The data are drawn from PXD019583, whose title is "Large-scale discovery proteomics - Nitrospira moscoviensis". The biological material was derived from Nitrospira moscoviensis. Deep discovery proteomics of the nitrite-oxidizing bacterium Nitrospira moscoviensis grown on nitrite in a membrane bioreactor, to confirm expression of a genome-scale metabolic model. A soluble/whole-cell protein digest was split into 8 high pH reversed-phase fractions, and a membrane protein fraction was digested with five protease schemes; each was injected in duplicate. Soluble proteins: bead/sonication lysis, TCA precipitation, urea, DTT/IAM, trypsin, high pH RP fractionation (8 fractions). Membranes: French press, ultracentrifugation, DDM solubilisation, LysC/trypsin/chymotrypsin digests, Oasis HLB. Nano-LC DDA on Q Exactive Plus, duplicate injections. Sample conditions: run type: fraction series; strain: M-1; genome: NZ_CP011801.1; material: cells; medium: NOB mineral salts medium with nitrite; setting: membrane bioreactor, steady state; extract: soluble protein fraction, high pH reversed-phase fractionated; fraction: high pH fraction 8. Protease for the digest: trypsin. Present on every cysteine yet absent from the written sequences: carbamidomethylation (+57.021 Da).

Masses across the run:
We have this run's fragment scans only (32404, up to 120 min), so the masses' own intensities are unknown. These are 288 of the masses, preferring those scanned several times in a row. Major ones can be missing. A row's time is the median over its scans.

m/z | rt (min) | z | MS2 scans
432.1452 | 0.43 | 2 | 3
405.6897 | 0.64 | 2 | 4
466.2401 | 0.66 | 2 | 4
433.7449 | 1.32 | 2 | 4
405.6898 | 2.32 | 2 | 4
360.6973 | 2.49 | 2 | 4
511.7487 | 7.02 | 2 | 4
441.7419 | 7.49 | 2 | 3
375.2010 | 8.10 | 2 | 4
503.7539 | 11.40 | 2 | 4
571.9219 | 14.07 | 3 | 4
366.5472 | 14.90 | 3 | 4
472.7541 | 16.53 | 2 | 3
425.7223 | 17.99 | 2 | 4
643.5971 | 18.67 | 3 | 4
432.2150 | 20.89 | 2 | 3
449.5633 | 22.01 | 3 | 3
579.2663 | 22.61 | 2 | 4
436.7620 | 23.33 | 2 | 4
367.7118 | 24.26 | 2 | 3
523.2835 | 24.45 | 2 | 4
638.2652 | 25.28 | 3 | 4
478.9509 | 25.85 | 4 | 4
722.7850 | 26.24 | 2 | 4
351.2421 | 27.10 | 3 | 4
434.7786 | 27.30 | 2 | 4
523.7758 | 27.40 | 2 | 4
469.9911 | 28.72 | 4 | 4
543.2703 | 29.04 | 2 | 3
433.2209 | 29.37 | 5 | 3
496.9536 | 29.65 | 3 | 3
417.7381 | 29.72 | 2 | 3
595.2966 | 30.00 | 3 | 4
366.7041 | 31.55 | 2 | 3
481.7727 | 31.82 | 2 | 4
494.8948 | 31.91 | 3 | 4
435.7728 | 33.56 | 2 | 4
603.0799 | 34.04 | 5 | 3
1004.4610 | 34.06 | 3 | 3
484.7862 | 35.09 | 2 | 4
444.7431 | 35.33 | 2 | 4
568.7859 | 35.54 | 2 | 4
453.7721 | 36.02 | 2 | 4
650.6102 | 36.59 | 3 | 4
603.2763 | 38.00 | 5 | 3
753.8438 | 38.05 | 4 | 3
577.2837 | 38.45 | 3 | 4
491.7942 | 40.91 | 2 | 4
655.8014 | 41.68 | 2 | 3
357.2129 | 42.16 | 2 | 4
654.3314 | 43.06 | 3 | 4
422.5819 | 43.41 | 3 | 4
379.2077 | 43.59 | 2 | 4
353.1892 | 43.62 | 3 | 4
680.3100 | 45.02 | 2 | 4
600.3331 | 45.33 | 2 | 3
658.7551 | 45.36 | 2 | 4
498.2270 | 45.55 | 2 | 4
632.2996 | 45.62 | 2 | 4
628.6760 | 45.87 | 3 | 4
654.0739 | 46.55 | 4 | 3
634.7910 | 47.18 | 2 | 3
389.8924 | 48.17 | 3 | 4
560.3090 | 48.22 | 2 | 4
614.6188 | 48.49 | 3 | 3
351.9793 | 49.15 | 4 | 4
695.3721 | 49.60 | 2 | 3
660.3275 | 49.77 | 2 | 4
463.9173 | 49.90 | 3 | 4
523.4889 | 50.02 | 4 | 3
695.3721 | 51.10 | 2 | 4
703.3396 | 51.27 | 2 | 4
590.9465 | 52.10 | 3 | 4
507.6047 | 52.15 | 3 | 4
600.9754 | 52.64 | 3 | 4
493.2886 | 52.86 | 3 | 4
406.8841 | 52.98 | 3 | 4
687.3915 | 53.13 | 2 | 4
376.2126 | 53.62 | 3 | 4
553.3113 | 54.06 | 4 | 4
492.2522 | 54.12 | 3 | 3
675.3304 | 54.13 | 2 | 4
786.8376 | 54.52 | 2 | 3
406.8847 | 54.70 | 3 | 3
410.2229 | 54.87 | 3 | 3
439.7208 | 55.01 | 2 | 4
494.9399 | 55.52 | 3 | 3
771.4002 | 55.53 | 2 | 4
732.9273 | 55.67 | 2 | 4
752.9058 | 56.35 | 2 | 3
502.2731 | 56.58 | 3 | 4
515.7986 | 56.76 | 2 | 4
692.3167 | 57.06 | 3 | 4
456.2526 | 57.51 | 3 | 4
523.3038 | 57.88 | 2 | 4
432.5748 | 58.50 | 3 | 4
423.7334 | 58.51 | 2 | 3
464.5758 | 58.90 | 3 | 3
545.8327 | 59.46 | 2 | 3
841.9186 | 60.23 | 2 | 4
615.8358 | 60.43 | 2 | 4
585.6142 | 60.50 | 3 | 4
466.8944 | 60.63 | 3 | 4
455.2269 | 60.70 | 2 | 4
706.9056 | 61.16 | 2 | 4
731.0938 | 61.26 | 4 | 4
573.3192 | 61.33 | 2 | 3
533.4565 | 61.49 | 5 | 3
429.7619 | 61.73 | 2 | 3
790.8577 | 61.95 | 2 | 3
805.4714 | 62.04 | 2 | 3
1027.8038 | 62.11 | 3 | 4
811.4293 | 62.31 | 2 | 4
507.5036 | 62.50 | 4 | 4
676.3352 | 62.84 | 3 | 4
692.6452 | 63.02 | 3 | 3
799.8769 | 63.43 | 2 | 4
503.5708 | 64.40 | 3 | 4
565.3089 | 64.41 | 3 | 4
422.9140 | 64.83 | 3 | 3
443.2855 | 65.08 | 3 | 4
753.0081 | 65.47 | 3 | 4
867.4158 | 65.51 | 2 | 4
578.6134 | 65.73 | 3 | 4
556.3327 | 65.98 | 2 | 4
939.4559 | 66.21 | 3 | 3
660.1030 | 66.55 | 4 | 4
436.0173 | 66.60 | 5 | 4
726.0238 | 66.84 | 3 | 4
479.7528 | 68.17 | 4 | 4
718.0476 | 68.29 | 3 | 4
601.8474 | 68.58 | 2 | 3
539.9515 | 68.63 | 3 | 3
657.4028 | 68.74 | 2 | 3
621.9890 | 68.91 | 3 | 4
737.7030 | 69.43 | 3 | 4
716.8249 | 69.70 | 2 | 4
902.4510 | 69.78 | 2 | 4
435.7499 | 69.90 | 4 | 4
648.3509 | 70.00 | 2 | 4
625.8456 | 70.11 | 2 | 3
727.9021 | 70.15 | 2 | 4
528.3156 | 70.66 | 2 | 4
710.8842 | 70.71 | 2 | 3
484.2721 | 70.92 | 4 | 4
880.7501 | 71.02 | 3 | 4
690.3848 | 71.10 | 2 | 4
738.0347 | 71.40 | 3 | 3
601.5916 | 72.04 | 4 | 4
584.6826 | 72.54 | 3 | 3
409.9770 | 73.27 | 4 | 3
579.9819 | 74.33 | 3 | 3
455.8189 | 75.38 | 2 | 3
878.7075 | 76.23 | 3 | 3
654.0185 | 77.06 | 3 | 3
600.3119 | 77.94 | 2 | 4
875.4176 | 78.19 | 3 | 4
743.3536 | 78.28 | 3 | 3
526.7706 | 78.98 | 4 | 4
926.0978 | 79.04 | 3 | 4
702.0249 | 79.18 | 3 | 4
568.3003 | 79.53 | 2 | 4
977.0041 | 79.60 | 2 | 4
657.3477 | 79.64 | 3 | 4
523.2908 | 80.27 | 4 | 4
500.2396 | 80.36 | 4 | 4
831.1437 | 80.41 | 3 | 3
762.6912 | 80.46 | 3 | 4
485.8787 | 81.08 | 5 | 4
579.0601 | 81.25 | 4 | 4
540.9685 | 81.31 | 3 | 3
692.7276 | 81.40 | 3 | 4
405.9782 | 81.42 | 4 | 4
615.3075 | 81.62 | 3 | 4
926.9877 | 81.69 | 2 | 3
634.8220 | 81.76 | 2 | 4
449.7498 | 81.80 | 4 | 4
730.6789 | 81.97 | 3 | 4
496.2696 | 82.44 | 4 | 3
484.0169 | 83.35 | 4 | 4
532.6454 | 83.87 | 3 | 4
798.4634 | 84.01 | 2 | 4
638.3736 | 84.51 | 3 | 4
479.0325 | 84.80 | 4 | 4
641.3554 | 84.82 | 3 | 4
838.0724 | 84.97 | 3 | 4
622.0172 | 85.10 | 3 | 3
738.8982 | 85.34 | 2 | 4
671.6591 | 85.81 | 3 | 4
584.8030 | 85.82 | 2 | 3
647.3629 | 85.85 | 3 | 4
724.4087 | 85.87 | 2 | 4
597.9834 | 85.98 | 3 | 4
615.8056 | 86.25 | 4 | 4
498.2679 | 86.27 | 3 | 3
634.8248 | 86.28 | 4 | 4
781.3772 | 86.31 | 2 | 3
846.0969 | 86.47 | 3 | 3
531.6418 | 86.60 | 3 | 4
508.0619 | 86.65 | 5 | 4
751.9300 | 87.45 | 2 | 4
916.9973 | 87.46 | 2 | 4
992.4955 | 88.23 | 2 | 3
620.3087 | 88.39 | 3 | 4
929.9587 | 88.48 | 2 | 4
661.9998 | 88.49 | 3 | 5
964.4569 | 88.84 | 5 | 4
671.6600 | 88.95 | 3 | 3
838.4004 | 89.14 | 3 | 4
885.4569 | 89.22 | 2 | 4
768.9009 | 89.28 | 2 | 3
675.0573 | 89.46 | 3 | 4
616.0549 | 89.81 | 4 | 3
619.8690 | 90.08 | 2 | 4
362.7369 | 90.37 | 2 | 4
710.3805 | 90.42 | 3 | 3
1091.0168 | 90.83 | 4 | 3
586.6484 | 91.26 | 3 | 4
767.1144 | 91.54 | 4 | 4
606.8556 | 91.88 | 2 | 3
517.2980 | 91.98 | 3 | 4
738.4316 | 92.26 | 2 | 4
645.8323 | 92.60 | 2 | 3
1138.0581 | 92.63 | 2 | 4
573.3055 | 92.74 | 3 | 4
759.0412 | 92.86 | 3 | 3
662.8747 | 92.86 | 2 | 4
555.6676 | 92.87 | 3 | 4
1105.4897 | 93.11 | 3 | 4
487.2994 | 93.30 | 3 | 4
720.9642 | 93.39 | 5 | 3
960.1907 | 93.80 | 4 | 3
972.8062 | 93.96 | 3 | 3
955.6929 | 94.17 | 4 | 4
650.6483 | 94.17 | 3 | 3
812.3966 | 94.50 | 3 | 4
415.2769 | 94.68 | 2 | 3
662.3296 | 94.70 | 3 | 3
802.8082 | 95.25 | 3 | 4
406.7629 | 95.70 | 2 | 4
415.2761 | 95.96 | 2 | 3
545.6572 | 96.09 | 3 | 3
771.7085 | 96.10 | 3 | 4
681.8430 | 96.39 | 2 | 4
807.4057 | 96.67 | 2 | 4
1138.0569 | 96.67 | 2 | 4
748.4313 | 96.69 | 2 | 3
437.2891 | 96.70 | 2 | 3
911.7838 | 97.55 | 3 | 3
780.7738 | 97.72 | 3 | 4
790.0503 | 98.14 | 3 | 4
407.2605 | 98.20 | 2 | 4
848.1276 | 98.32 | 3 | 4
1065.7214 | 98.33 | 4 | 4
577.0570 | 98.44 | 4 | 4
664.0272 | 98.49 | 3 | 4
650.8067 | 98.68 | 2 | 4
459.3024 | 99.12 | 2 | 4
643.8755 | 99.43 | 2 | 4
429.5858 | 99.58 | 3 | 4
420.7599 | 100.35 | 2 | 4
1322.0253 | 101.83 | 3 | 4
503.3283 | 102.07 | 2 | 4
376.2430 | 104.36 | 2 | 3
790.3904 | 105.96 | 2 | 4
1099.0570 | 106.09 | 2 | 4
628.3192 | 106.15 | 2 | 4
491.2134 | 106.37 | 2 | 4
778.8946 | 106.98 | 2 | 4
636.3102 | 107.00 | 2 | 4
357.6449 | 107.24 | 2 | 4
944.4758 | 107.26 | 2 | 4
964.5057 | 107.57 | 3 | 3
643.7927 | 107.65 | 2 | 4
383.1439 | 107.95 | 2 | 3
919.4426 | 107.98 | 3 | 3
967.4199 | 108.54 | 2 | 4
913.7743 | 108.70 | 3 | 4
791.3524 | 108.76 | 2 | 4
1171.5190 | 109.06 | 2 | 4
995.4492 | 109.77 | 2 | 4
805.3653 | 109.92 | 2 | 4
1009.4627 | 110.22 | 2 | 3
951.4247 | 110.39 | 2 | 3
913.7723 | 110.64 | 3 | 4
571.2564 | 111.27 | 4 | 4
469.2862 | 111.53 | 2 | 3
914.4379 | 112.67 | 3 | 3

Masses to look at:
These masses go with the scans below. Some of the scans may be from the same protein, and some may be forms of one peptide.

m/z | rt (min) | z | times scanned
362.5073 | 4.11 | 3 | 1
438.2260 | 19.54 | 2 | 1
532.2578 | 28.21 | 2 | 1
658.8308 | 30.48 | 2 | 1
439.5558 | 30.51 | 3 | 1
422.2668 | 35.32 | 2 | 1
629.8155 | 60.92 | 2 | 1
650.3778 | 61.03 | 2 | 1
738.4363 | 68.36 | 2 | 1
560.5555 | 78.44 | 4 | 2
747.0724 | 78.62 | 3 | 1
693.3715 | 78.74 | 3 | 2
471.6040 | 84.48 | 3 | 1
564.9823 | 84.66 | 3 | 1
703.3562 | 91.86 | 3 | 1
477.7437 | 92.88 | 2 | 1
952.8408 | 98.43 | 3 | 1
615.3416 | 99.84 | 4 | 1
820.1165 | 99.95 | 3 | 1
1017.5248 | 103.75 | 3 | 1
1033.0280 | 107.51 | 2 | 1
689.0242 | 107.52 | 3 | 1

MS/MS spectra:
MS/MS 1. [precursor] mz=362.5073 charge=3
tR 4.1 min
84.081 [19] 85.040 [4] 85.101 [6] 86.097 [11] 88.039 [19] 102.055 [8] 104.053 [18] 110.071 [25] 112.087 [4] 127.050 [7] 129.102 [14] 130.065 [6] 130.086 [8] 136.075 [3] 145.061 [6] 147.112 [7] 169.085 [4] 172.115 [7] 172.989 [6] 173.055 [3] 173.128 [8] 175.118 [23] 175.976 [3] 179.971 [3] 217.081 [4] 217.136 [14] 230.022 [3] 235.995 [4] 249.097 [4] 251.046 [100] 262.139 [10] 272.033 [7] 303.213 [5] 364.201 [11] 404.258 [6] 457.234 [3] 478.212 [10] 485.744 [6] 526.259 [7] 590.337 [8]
Best match: DGGEHWTKR
Confidence in the match: 99%
Matched peaks: 175.118 = y1, 303.213 = y2, 404.258 = y3, 590.337 = y4, 364.201 = y5²⁺, 457.234 = y7²⁺, 485.744 = y8²⁺, 173.055 = b2, 88.039 = a1, 145.061 = a2, 84.081 = K-NH3 immonium, 102.055 = E immonium, 110.071 = H immonium, 112.087 = R-NH3 immonium

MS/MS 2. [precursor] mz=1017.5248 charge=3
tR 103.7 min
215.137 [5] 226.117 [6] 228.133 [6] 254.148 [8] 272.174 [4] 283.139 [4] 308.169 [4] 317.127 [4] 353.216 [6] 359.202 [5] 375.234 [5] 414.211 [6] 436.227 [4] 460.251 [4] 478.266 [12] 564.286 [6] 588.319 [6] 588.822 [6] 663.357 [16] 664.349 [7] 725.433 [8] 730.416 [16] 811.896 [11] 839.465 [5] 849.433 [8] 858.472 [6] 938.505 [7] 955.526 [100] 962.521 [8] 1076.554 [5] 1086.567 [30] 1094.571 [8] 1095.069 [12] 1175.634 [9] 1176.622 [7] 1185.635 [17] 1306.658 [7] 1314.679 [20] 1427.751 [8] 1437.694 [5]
Best match: GHLQQVWLNVMMNAIEVMPQGGQLTVR isolated at M+1
Confidence in the match: 99%
Matched peaks: 375.234 = y3, 730.416 = y7, 858.472 = y8, 955.526 = y9, 478.266 = y9²⁺, 1086.567 = y10, 1185.635 = y11, 1314.679 = y12, 1427.751 = y13, 308.169 = b3, 436.227 = b4, 564.286 = b5, 663.357 = b6, 849.433 = b7, 962.521 = b8, 1076.554 = b9, 1175.634 = b10, 588.319 = b10²⁺, 1306.658 = b11, 1437.694 = b12, 811.896 = b14²⁺, 938.505 = y9-NH3, 215.137 = internal-LT, 226.117 = internal-PQ, 228.133 = internal-QV, 283.139 = internal-PQG, 317.127 = internal-MNA, 414.211 = internal-QVW, 588.822 = b10²⁺ isotope

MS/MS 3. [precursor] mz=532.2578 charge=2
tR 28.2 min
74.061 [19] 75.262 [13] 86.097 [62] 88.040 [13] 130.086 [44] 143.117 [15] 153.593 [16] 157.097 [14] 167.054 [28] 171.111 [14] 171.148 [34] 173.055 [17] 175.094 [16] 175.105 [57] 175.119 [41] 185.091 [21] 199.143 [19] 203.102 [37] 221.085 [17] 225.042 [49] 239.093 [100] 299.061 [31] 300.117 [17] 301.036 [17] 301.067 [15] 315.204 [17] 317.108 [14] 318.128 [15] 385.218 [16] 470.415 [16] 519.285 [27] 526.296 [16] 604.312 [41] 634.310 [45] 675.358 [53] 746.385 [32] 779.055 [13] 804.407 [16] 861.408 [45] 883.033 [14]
Best match: TTDAAAAWTR
Confidence in the match: 99%
Matched peaks: 175.119 = y1, 604.312 = y5, 675.358 = y6, 746.385 = y7, 861.408 = y8, 203.102 = b2, 318.128 = b3, 185.091 = b2-H2O, 300.117 = b3-H2O, 74.061 = a1, 175.105 = a2, 88.040 = D immonium

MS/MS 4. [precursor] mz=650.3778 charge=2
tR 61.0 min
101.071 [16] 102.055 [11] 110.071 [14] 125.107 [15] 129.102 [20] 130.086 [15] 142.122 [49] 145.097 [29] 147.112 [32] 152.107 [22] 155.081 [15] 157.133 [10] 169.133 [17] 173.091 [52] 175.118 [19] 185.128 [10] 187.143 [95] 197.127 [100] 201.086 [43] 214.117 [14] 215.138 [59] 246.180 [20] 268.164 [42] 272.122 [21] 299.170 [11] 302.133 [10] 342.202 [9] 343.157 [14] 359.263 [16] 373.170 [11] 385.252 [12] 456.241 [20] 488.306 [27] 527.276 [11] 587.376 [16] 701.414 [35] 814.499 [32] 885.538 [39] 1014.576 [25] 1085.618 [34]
Best match: LTAEALNVELVK
Confidence in the match: 99%
Matched peaks: 147.112 = y1, 246.180 = y2, 359.263 = y3, 488.306 = y4, 587.376 = y5, 701.414 = y6, 814.499 = y7, 885.538 = y8, 1014.576 = y9, 1085.618 = y10, 215.138 = b2, 129.102 = y1-H2O, 130.086 = y1-NH3, 197.127 = b2-H2O, 268.164 = b3-H2O, 187.143 = a2, 145.097 = internal-TA-CO, 155.081 = internal-TA-H2O, 157.133 = internal-AL-CO, 173.091 = internal-TA, 185.128 = internal-AL, 201.086 = internal-AE, 214.117 = internal-NV, 272.122 = internal-AEA, 299.170 = internal-ALN, 302.133 = internal-TAE, 342.202 = internal-VEL, 343.157 = internal-NVE, 373.170 = internal-TAEA, 456.241 = internal-LNVE, 102.055 = E immonium

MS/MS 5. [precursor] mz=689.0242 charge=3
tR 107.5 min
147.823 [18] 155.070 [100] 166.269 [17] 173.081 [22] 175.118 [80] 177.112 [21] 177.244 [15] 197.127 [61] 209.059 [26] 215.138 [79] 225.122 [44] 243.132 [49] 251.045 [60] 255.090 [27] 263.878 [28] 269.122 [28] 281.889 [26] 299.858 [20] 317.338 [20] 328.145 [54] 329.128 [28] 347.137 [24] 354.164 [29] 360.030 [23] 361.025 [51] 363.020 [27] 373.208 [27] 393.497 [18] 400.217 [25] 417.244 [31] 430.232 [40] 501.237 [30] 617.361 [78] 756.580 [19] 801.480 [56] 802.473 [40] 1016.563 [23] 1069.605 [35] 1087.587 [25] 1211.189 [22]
Best match: ELEFLCSVANTIATVLER
Confidence in the match: 90%
Matched peaks: 175.118 = y1, 417.244 = y3, 617.361 = y5, 801.480 = y7, 1016.563 = y9, 243.132 = b2, 400.217 = y3-NH3, 1069.605 = y10-H2O, 225.122 = b2-H2O, 354.164 = b3-H2O, 501.237 = b4-H2O, 215.138 = a2, 329.128 = internal-CSV-H2O, 347.137 = internal-CSV

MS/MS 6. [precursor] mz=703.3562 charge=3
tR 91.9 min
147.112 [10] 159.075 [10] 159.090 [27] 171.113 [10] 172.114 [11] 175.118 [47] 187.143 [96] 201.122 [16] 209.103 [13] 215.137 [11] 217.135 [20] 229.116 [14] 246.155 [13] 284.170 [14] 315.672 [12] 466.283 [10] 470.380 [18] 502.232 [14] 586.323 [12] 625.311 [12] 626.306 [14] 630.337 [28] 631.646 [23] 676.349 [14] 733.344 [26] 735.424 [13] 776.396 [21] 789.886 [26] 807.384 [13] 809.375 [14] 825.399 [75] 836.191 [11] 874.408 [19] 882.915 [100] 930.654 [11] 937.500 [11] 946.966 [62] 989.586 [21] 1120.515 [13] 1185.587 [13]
Best match: TLKDAISEAMRDWTTNVR isolated at M+1
Confidence in the match: 90%
Matched peaks: 175.118 = y1, 776.396 = y6, 625.311 = y10²⁺, 733.344 = y12²⁺, 789.886 = y13²⁺, 825.399 = y14²⁺, 882.915 = y15²⁺, 946.966 = y16²⁺, 631.646 = y16³⁺, 215.137 = b2, 874.408 = y7-NH3, 187.143 = a2, 201.122 = internal-IS, 159.090 = W immonium

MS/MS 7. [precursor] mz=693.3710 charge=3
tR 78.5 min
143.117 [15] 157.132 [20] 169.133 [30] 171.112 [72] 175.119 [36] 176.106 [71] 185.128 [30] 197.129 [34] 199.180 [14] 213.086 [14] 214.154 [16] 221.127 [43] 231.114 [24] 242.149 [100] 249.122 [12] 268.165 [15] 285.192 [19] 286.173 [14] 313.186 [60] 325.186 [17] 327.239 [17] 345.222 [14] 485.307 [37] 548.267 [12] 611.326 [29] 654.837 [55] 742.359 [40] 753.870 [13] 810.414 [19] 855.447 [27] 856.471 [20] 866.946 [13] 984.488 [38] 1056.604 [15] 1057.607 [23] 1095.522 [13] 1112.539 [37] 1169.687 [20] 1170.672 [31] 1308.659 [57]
Best match: IGALAVSGTPVQEIMHEAVR
Confidence in the match: 98%
Matched peaks: 175.119 = y1, 345.222 = y3, 611.326 = y5, 742.359 = y6, 855.447 = y7, 984.488 = y8, 1112.539 = y9, 1308.659 = y11, 654.837 = y11²⁺, 171.112 = b2, 242.149 = b3, 1095.522 = y9-NH3, 548.267 = y9-NH3²⁺, 143.117 = a2, 214.154 = a3, 157.132 = internal-AL-CO, 169.133 = internal-PV-CO, 185.128 = internal-AL, 197.129 = internal-PV, 313.186 = internal-GALA, 325.186 = internal-PVQ

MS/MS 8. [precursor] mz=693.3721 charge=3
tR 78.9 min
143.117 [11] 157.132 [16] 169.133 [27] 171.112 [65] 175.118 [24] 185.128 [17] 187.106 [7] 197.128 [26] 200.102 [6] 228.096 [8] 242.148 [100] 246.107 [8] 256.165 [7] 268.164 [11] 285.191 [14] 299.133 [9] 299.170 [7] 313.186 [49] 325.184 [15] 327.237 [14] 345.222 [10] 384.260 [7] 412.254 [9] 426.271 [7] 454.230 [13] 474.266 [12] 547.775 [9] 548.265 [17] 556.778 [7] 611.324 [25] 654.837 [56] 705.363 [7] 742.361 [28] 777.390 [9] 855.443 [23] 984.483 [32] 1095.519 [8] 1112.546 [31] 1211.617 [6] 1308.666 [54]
The same precursor as scan 7 and at about the same time. Shared peaks include that scan's y3, y5, y6, y7, y8, y9, y11 and y11²⁺.
Best match: IGALAVSGTPVQEIMHEAVR
Confidence in the match: 99%
Matched peaks: 175.118 = y1, 345.222 = y3, 474.266 = y4, 611.324 = y5, 742.361 = y6, 855.443 = y7, 984.483 = y8, 1112.546 = y9, 556.778 = y9²⁺, 1211.617 = y10, 1308.666 = y11, 654.837 = y11²⁺, 705.363 = y12²⁺, 777.390 = y14²⁺, 171.112 = b2, 242.148 = b3, 426.271 = b5, 1095.519 = y9-NH3, 547.775 = y9-H2O²⁺, 548.265 = y9-NH3²⁺, 143.117 = a2, 157.132 = internal-AL-CO, 169.133 = internal-PV-CO, 185.128 = internal-AL, 187.106 = internal-VS, 197.128 = internal-PV, 228.096 = internal-SGT-H2O, 246.107 = internal-SGT, 256.165 = internal-ALA, 313.186 = internal-GALA, 325.184 = internal-PVQ, 454.230 = internal-PVQE

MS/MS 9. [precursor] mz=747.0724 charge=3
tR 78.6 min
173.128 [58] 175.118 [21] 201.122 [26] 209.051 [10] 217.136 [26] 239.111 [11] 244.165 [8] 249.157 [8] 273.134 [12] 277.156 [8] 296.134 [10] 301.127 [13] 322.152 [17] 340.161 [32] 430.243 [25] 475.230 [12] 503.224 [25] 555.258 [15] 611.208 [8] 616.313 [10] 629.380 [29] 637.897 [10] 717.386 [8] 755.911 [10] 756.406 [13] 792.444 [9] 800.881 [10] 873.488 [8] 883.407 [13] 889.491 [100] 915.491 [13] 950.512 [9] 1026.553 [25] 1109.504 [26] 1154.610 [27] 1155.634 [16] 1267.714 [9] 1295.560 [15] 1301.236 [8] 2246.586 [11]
Best match: TTHYILGSVLGAHPYPMLIR
Confidence in the match: 99%
Matched peaks: 175.118 = y1, 629.380 = y5, 792.444 = y6, 889.491 = y7, 1026.553 = y8, 1154.610 = y10, 1267.714 = y11, 755.911 = y14²⁺, 950.512 = y17²⁺, 340.161 = b3, 503.224 = b4, 616.313 = b5, 322.152 = b3-H2O, 475.230 = a4, 249.157 = internal-YI-CO, 273.134 = internal-HY-CO, 277.156 = internal-YI, 301.127 = internal-HY, 756.406 = y14²⁺ isotope

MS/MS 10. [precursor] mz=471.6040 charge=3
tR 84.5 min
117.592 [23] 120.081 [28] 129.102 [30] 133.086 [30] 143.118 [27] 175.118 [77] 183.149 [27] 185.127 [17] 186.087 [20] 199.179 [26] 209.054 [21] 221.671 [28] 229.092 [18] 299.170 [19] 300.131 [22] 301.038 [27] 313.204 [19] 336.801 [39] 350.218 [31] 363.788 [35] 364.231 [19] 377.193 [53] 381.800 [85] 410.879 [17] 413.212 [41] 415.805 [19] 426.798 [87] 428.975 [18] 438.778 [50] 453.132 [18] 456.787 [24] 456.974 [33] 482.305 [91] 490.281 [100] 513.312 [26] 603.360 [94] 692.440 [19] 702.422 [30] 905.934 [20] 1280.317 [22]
Best match: INNAIGQVLLAMR
Confidence in the match: 99%
Matched peaks: 175.118 = y1, 377.193 = y3, 490.281 = y4, 603.360 = y5, 702.422 = y6, 413.212 = b4, 299.170 = internal-NAI

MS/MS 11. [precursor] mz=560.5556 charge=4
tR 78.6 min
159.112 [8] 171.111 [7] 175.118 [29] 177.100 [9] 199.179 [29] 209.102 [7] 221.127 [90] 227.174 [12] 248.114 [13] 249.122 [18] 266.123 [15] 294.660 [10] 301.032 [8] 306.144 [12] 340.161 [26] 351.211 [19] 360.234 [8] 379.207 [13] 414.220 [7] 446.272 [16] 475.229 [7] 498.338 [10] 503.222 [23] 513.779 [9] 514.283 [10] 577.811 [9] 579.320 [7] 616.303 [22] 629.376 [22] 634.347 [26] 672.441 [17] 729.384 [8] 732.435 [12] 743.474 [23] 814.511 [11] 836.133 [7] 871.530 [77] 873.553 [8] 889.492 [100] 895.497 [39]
Same neutral mass as scan 9, in a different charge state and at about the same time. Recurring here: scan 9's b3, b4, b5, y1, y5 and y7.
Best match: TTHYILGSVLGAHPYPMLIR
Confidence in the match: 99%
Matched peaks: 175.118 = y1, 629.376 = y5, 889.492 = y7, 513.779 = y8²⁺, 577.811 = y10²⁺, 634.347 = y11²⁺, 340.161 = b3, 503.222 = b4, 616.303 = b5, 729.384 = b6, 475.229 = a4, 266.123 = internal-GAH, 379.207 = internal-LGAH, 514.283 = y8²⁺ isotope

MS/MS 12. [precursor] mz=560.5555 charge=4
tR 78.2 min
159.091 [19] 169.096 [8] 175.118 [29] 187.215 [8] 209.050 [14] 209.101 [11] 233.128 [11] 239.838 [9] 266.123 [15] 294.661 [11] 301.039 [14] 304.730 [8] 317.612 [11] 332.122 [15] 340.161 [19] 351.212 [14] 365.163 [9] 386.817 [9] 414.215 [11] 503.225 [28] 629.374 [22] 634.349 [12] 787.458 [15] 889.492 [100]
The same precursor as scan 11 and at about the same time. Shared peaks include that scan's b3, b4, y1, y5, y7 and y11²⁺.
Best match: TTHYILGSVLGAHPYPMLIR
Confidence in the match: 90%
Matched peaks: 175.118 = y1, 629.374 = y5, 889.492 = y7, 634.349 = y11²⁺, 340.161 = b3, 503.225 = b4, 209.101 = internal-AH, 266.123 = internal-GAH, 414.215 = internal-HYI

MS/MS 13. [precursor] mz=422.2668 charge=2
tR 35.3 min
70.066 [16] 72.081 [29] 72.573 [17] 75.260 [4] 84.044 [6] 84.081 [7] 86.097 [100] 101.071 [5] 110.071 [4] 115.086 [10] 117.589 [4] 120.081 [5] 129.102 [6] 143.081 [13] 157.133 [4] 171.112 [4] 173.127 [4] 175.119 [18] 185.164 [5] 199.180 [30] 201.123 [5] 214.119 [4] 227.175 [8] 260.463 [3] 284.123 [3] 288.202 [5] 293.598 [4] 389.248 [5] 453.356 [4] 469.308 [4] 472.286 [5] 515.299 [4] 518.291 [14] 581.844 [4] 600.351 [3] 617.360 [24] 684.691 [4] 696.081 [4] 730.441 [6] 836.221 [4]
Best match: ILVETIR
Confidence in the match: 99%
Matched peaks: 175.119 = y1, 288.202 = y2, 389.248 = y3, 518.291 = y4, 617.360 = y5, 730.441 = y6, 227.175 = b2, 199.180 = a2, 72.081 = V immonium, 84.044 = E-H2O immonium, 86.097 = L/I immonium

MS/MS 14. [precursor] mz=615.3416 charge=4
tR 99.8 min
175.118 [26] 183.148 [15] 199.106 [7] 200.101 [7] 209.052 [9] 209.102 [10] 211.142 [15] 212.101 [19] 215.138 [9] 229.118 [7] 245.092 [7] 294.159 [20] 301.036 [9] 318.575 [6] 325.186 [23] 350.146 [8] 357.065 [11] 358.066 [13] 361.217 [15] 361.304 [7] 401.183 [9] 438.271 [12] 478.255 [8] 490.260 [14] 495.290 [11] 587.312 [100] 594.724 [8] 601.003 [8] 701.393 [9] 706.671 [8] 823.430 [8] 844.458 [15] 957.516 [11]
Best match: NPLIGIGSLATHLAEQAALPESVR isolated at M+1
Confidence in the match: 90%
Matched peaks: 175.118 = y1, 361.217 = y3, 490.260 = y4, 587.312 = y5, 294.159 = y5²⁺, 212.101 = b2, 325.186 = b3, 438.271 = b4, 495.290 = b5, 844.458 = y16-H2O²⁺, 183.148 = internal-PL-CO, 200.101 = internal-QA, 211.142 = internal-PL

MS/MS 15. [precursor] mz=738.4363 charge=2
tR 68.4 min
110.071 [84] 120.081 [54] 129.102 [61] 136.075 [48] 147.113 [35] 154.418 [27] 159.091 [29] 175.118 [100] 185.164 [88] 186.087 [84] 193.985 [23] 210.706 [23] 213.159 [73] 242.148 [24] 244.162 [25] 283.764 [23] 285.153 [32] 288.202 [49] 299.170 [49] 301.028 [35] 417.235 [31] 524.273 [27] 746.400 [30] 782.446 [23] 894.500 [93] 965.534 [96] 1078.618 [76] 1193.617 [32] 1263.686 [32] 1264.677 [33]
Best match: LVGQLAGGILHEIR
Confidence in the match: 90%
Matched peaks: 175.118 = y1, 288.202 = y2, 417.235 = y3, 894.500 = y8, 965.534 = y9, 1078.618 = y10, 1263.686 = y12, 213.159 = b2, 185.164 = a2, 186.087 = internal-GQ, 242.148 = internal-QL, 285.153 = internal-VGQ, 299.170 = internal-GQL, 110.071 = H immonium

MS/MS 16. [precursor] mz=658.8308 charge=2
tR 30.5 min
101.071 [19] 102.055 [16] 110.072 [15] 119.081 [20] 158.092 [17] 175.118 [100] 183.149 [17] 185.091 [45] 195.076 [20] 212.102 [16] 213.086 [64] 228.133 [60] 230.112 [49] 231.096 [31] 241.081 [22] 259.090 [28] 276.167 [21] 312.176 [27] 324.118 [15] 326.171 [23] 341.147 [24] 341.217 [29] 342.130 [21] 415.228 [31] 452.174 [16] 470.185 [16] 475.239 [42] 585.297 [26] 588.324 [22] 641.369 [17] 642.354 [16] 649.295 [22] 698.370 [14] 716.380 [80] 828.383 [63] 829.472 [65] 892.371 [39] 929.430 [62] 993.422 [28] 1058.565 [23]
Best match: EETQIQLYHR
Confidence in the match: 99%
Matched peaks: 175.118 = y1, 312.176 = y2, 475.239 = y3, 588.324 = y4, 716.380 = y5, 829.472 = y6, 1058.565 = y8, 259.090 = b2, 158.092 = y1-NH3, 585.297 = y9-H2O²⁺, 241.081 = b2-H2O, 342.130 = b3-H2O, 470.185 = b4-H2O, 102.055 = a1, 231.096 = a2, 212.102 = internal-TQ-H2O, 230.112 = internal-TQ, 101.071 = Q immonium, 110.072 = H immonium

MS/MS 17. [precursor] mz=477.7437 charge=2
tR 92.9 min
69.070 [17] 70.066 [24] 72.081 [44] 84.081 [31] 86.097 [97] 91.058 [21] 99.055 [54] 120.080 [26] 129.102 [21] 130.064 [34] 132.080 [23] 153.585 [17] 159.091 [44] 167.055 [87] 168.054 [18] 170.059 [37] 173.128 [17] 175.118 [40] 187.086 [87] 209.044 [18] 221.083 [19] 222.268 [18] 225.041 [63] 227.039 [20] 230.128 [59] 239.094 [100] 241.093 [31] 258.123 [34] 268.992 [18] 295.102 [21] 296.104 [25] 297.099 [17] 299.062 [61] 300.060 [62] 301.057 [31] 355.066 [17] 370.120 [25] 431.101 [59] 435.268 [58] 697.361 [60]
Best match: AWFDLFR
Confidence in the match: 90%
Matched peaks: 175.118 = y1, 435.268 = y3, 697.361 = y5, 258.123 = b2, 230.128 = a2, 86.097 = L/I immonium, 120.080 = F immonium, 159.091 = W immonium

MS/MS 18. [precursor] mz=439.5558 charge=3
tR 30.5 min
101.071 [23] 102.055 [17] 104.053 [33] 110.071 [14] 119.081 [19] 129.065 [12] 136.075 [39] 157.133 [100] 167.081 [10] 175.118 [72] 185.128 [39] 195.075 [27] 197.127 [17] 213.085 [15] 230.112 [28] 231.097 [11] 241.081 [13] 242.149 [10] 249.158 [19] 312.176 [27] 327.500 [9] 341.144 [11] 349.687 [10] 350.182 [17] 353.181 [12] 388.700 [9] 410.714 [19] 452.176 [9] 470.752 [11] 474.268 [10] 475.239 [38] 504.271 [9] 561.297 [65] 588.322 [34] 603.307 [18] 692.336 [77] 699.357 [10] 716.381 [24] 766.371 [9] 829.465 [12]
Same neutral mass as scan 16, at another charge and at about the same time. The peaks in common include scan 16's y1, y2, y3, y4, y5 and y6.
Best match: EETQIQLYHR
Confidence in the match: 99%
Matched peaks: 175.118 = y1, 312.176 = y2, 475.239 = y3, 588.322 = y4, 716.381 = y5, 829.465 = y6, 699.357 = y5-NH3, 350.182 = y5-NH3²⁺, 470.752 = y7-NH3²⁺, 241.081 = b2-H2O, 102.055 = a1, 231.097 = a2, 101.071 = Q immonium, 110.071 = H immonium, 136.075 = Y immonium

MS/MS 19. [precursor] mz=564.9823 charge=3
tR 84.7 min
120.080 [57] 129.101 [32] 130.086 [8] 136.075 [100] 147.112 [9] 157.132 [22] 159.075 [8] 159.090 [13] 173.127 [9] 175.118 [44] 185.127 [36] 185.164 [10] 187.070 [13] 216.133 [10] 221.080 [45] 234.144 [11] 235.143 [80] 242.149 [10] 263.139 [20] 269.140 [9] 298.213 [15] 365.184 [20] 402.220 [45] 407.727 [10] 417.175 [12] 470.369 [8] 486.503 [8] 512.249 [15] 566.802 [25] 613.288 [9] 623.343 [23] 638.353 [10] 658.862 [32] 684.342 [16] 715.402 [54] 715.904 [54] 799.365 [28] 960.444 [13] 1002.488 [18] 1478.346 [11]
Best match: YVLAILTDLTERER isolated at M+1
Confidence in the match: 90%
Matched peaks: 175.118 = y1, 402.220 = y6²⁺, 566.802 = y9²⁺, 623.343 = y10²⁺, 658.862 = y11²⁺, 715.402 = y12²⁺, 263.139 = b2, 1002.488 = y8-NH3, 235.143 = a2, 157.132 = internal-LA-CO, 185.127 = internal-LA, 298.213 = internal-LAI, 136.075 = Y immonium, 715.904 = y12²⁺ isotope

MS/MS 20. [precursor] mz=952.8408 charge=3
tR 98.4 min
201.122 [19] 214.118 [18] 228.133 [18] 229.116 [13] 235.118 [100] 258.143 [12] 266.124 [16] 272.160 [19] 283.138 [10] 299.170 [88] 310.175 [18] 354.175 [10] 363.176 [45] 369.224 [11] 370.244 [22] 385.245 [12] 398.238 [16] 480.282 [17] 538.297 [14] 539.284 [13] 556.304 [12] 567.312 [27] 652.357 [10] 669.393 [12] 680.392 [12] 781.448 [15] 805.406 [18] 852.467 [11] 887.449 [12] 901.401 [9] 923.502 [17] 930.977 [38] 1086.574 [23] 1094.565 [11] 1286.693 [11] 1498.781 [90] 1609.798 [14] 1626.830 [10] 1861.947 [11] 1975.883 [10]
Best match: ALNVSAILVDPHQPDTVYAATLSGLYK
Confidence in the match: 99%
Matched peaks: 310.175 = y2, 480.282 = y4, 567.312 = y5, 680.392 = y6, 781.448 = y7, 852.467 = y8, 923.502 = y9, 1086.574 = y10, 1286.693 = y12, 1498.781 = y14, 1626.830 = y15, 930.977 = y17²⁺, 1094.565 = y20²⁺, 299.170 = b3, 398.238 = b4, 556.304 = b6, 669.393 = b7, 1609.798 = y15-NH3, 805.406 = y15-NH3²⁺, 538.297 = b6-H2O, 539.284 = b6-NH3, 652.357 = b7-NH3, 370.244 = a4, 201.122 = internal-TV, 214.118 = internal-NV, 228.133 = internal-LN, 235.118 = internal-PH, 258.143 = internal-VSA, 266.124 = internal-HQ, 272.160 = internal-SAI, 363.176 = internal-PHQ, 385.245 = internal-SAIL

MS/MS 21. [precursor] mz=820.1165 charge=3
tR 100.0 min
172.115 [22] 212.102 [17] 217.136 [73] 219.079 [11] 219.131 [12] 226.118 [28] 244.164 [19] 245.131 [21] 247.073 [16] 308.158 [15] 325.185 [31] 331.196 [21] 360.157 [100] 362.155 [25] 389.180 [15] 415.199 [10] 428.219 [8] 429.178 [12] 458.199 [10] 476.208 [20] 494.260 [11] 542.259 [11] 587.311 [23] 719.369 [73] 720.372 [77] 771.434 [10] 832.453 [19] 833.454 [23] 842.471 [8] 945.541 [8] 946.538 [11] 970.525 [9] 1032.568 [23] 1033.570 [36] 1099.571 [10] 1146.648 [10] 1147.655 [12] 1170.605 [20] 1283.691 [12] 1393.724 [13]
Best match: NPLIGIGSLATHLAEQAALPESVR isolated at M+1
Confidence in the match: 90%
Matched peaks: 587.311 = y5, 771.434 = y7, 842.471 = y8, 970.525 = y9, 1099.571 = y10, 1170.605 = y11, 1283.691 = y12, 212.102 = b2, 325.185 = b3, 308.158 = b3-NH3

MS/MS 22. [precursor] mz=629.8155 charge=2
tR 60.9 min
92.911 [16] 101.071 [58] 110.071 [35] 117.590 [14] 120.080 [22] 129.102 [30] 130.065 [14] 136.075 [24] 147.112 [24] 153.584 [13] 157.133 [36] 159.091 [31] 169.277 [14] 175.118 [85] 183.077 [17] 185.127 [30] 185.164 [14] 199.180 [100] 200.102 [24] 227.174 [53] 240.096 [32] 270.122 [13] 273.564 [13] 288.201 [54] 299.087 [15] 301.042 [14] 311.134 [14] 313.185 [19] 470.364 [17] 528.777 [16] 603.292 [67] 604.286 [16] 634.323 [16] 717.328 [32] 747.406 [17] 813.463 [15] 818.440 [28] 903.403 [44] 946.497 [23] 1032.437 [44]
Best match: LLEWNPAMER
Confidence in the match: 99%
Matched peaks: 175.118 = y1, 603.292 = y5, 717.328 = y6, 903.403 = y7, 1032.437 = y8, 227.174 = b2, 199.180 = a2, 159.091 = W immonium

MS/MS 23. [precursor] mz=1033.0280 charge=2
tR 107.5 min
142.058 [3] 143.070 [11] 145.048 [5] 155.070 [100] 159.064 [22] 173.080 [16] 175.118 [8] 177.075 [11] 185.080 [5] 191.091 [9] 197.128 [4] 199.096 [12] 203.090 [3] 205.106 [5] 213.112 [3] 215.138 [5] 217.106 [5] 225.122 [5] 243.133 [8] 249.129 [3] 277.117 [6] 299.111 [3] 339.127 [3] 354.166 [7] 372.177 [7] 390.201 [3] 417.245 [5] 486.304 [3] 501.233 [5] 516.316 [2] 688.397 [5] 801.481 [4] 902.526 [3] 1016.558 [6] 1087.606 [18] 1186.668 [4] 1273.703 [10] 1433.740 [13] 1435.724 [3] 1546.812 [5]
The same neutral mass as scan 5, at another charge and at about the same time. Shared peaks include scan 5's b2, y1, y3, y7 and y9.
Best match: ELEFLCSVANTIATVLER
Confidence in the match: 99%
Matched peaks: 175.118 = y1, 417.245 = y3, 516.316 = y4, 688.397 = y6, 801.481 = y7, 902.526 = y8, 1016.558 = y9, 1087.606 = y10, 1186.668 = y11, 1273.703 = y12, 1433.740 = y13, 1546.812 = y14, 243.133 = b2, 372.177 = b3, 225.122 = b2-H2O, 354.166 = b3-H2O, 501.233 = b4-H2O, 215.138 = a2, 390.201 = internal-LEF

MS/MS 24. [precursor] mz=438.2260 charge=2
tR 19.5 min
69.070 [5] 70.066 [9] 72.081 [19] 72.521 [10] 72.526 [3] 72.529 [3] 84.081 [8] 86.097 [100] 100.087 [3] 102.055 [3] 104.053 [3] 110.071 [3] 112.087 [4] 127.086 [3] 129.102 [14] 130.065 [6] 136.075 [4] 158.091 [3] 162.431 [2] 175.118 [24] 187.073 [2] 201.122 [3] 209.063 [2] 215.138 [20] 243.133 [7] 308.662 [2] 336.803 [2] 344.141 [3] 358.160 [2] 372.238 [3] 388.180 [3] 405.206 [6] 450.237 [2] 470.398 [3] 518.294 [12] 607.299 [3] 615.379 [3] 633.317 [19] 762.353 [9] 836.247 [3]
Best match: LEDITER
Confidence in the match: 65%
Could also be: IEDITER (35%)
I/L variants: identical fragment masses.
Matched peaks, assuming the first: 175.118 = y1, 405.206 = y3, 518.294 = y4, 633.317 = y5, 762.353 = y6, 243.133 = b2, 358.160 = b3, 158.091 = y1-NH3, 388.180 = y3-NH3, 215.138 = a2, 86.097 = L/I immonium, 102.055 = E immonium, 112.087 = R-NH3 immonium

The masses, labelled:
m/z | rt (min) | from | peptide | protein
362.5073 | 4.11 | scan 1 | DGGEHWTKR | Sortilin N-terminal domain-containing protein (A0A0K2G7W5)
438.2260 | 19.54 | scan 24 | LEDITER (I or L uncertain) | histidine kinase (A0A0K2GFP7)
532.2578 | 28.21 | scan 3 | TTDAAAAWTR | Sortilin N-terminal domain-containing protein (A0A0K2G7W5)
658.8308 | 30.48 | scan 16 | EETQIQLYHR | histidine kinase (A0A0K2GFP7)
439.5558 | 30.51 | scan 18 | EETQIQLYHR | histidine kinase (A0A0K2GFP7)
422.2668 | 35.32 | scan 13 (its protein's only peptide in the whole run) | ILVETIR | Putative Undecaprenyl-phosphate galactose phosphotransferase RfbP (A0A0K2GG21) (rests on one peptide)
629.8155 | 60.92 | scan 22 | LLEWNPAMER | histidine kinase (A0A0K2GFP7)
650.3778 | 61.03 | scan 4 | LTAEALNVELVK | histidine kinase (A0A0K2GFP7)
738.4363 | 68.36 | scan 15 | LVGQLAGGILHEIR | histidine kinase (A0A0K2GFP7)
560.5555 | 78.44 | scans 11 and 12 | TTHYILGSVLGAHPYPMLIR | trpB
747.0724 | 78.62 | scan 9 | TTHYILGSVLGAHPYPMLIR | trpB
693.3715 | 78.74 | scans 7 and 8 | IGALAVSGTPVQEIMHEAVR | histidine kinase (A0A0K2GFP7)
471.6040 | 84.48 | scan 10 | INNAIGQVLLAMR | trpB
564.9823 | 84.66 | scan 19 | YVLAILTDLTERER isolated at M+1 | histidine kinase (A0A0K2GFP7)
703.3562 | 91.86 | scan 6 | TLKDAISEAMRDWTTNVR isolated at M+1 | trpB
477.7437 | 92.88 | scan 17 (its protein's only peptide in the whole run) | AWFDLFR | Class I SAM-dependent methyltransferase (A0A0K2GC89) (rests on one peptide)
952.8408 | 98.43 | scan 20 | ALNVSAILVDPHQPDTVYAATLSGLYK | Sortilin N-terminal domain-containing protein (A0A0K2G7W5)
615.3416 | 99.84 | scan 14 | NPLIGIGSLATHLAEQAALPESVR isolated at M+1 | histidine kinase (A0A0K2GFP7)
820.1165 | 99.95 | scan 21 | NPLIGIGSLATHLAEQAALPESVR isolated at M+1 | histidine kinase (A0A0K2GFP7)
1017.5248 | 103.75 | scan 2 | GHLQQVWLNVMMNAIEVMPQGGQLTVR isolated at M+1 | histidine kinase (A0A0K2GFP7)
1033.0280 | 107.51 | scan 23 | ELEFLCSVANTIATVLER | histidine kinase (A0A0K2GFP7)
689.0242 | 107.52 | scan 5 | ELEFLCSVANTIATVLER | histidine kinase (A0A0K2GFP7)

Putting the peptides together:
- Scans 1, 3 and 20: 3 peptides of Sortilin N-terminal domain-containing protein (NITMOv2_0612, A0A0K2G7W5). These scans cover residues 140-148 and 207-243 of its 338 residues.
- Scans 2, 4, 5, 7, 8, 14, 15, 16, 18, 19, 21, 22, 23 and 24: 10 peptides of histidine kinase (NITMOv2_3002, A0A0K2GFP7). These scans cover residues 133-139, 159-190, 291-308, 312-321, 339-348, 420-433, 446-483 and 557-583 of its 667 residues.
- Scans 6, 9, 10, 11 and 12: 3 peptides of Tryptophan synthase beta chain (trpB, A0A0K2GDL4). These scans cover residues 73-85 and 150-187 of its 379 residues.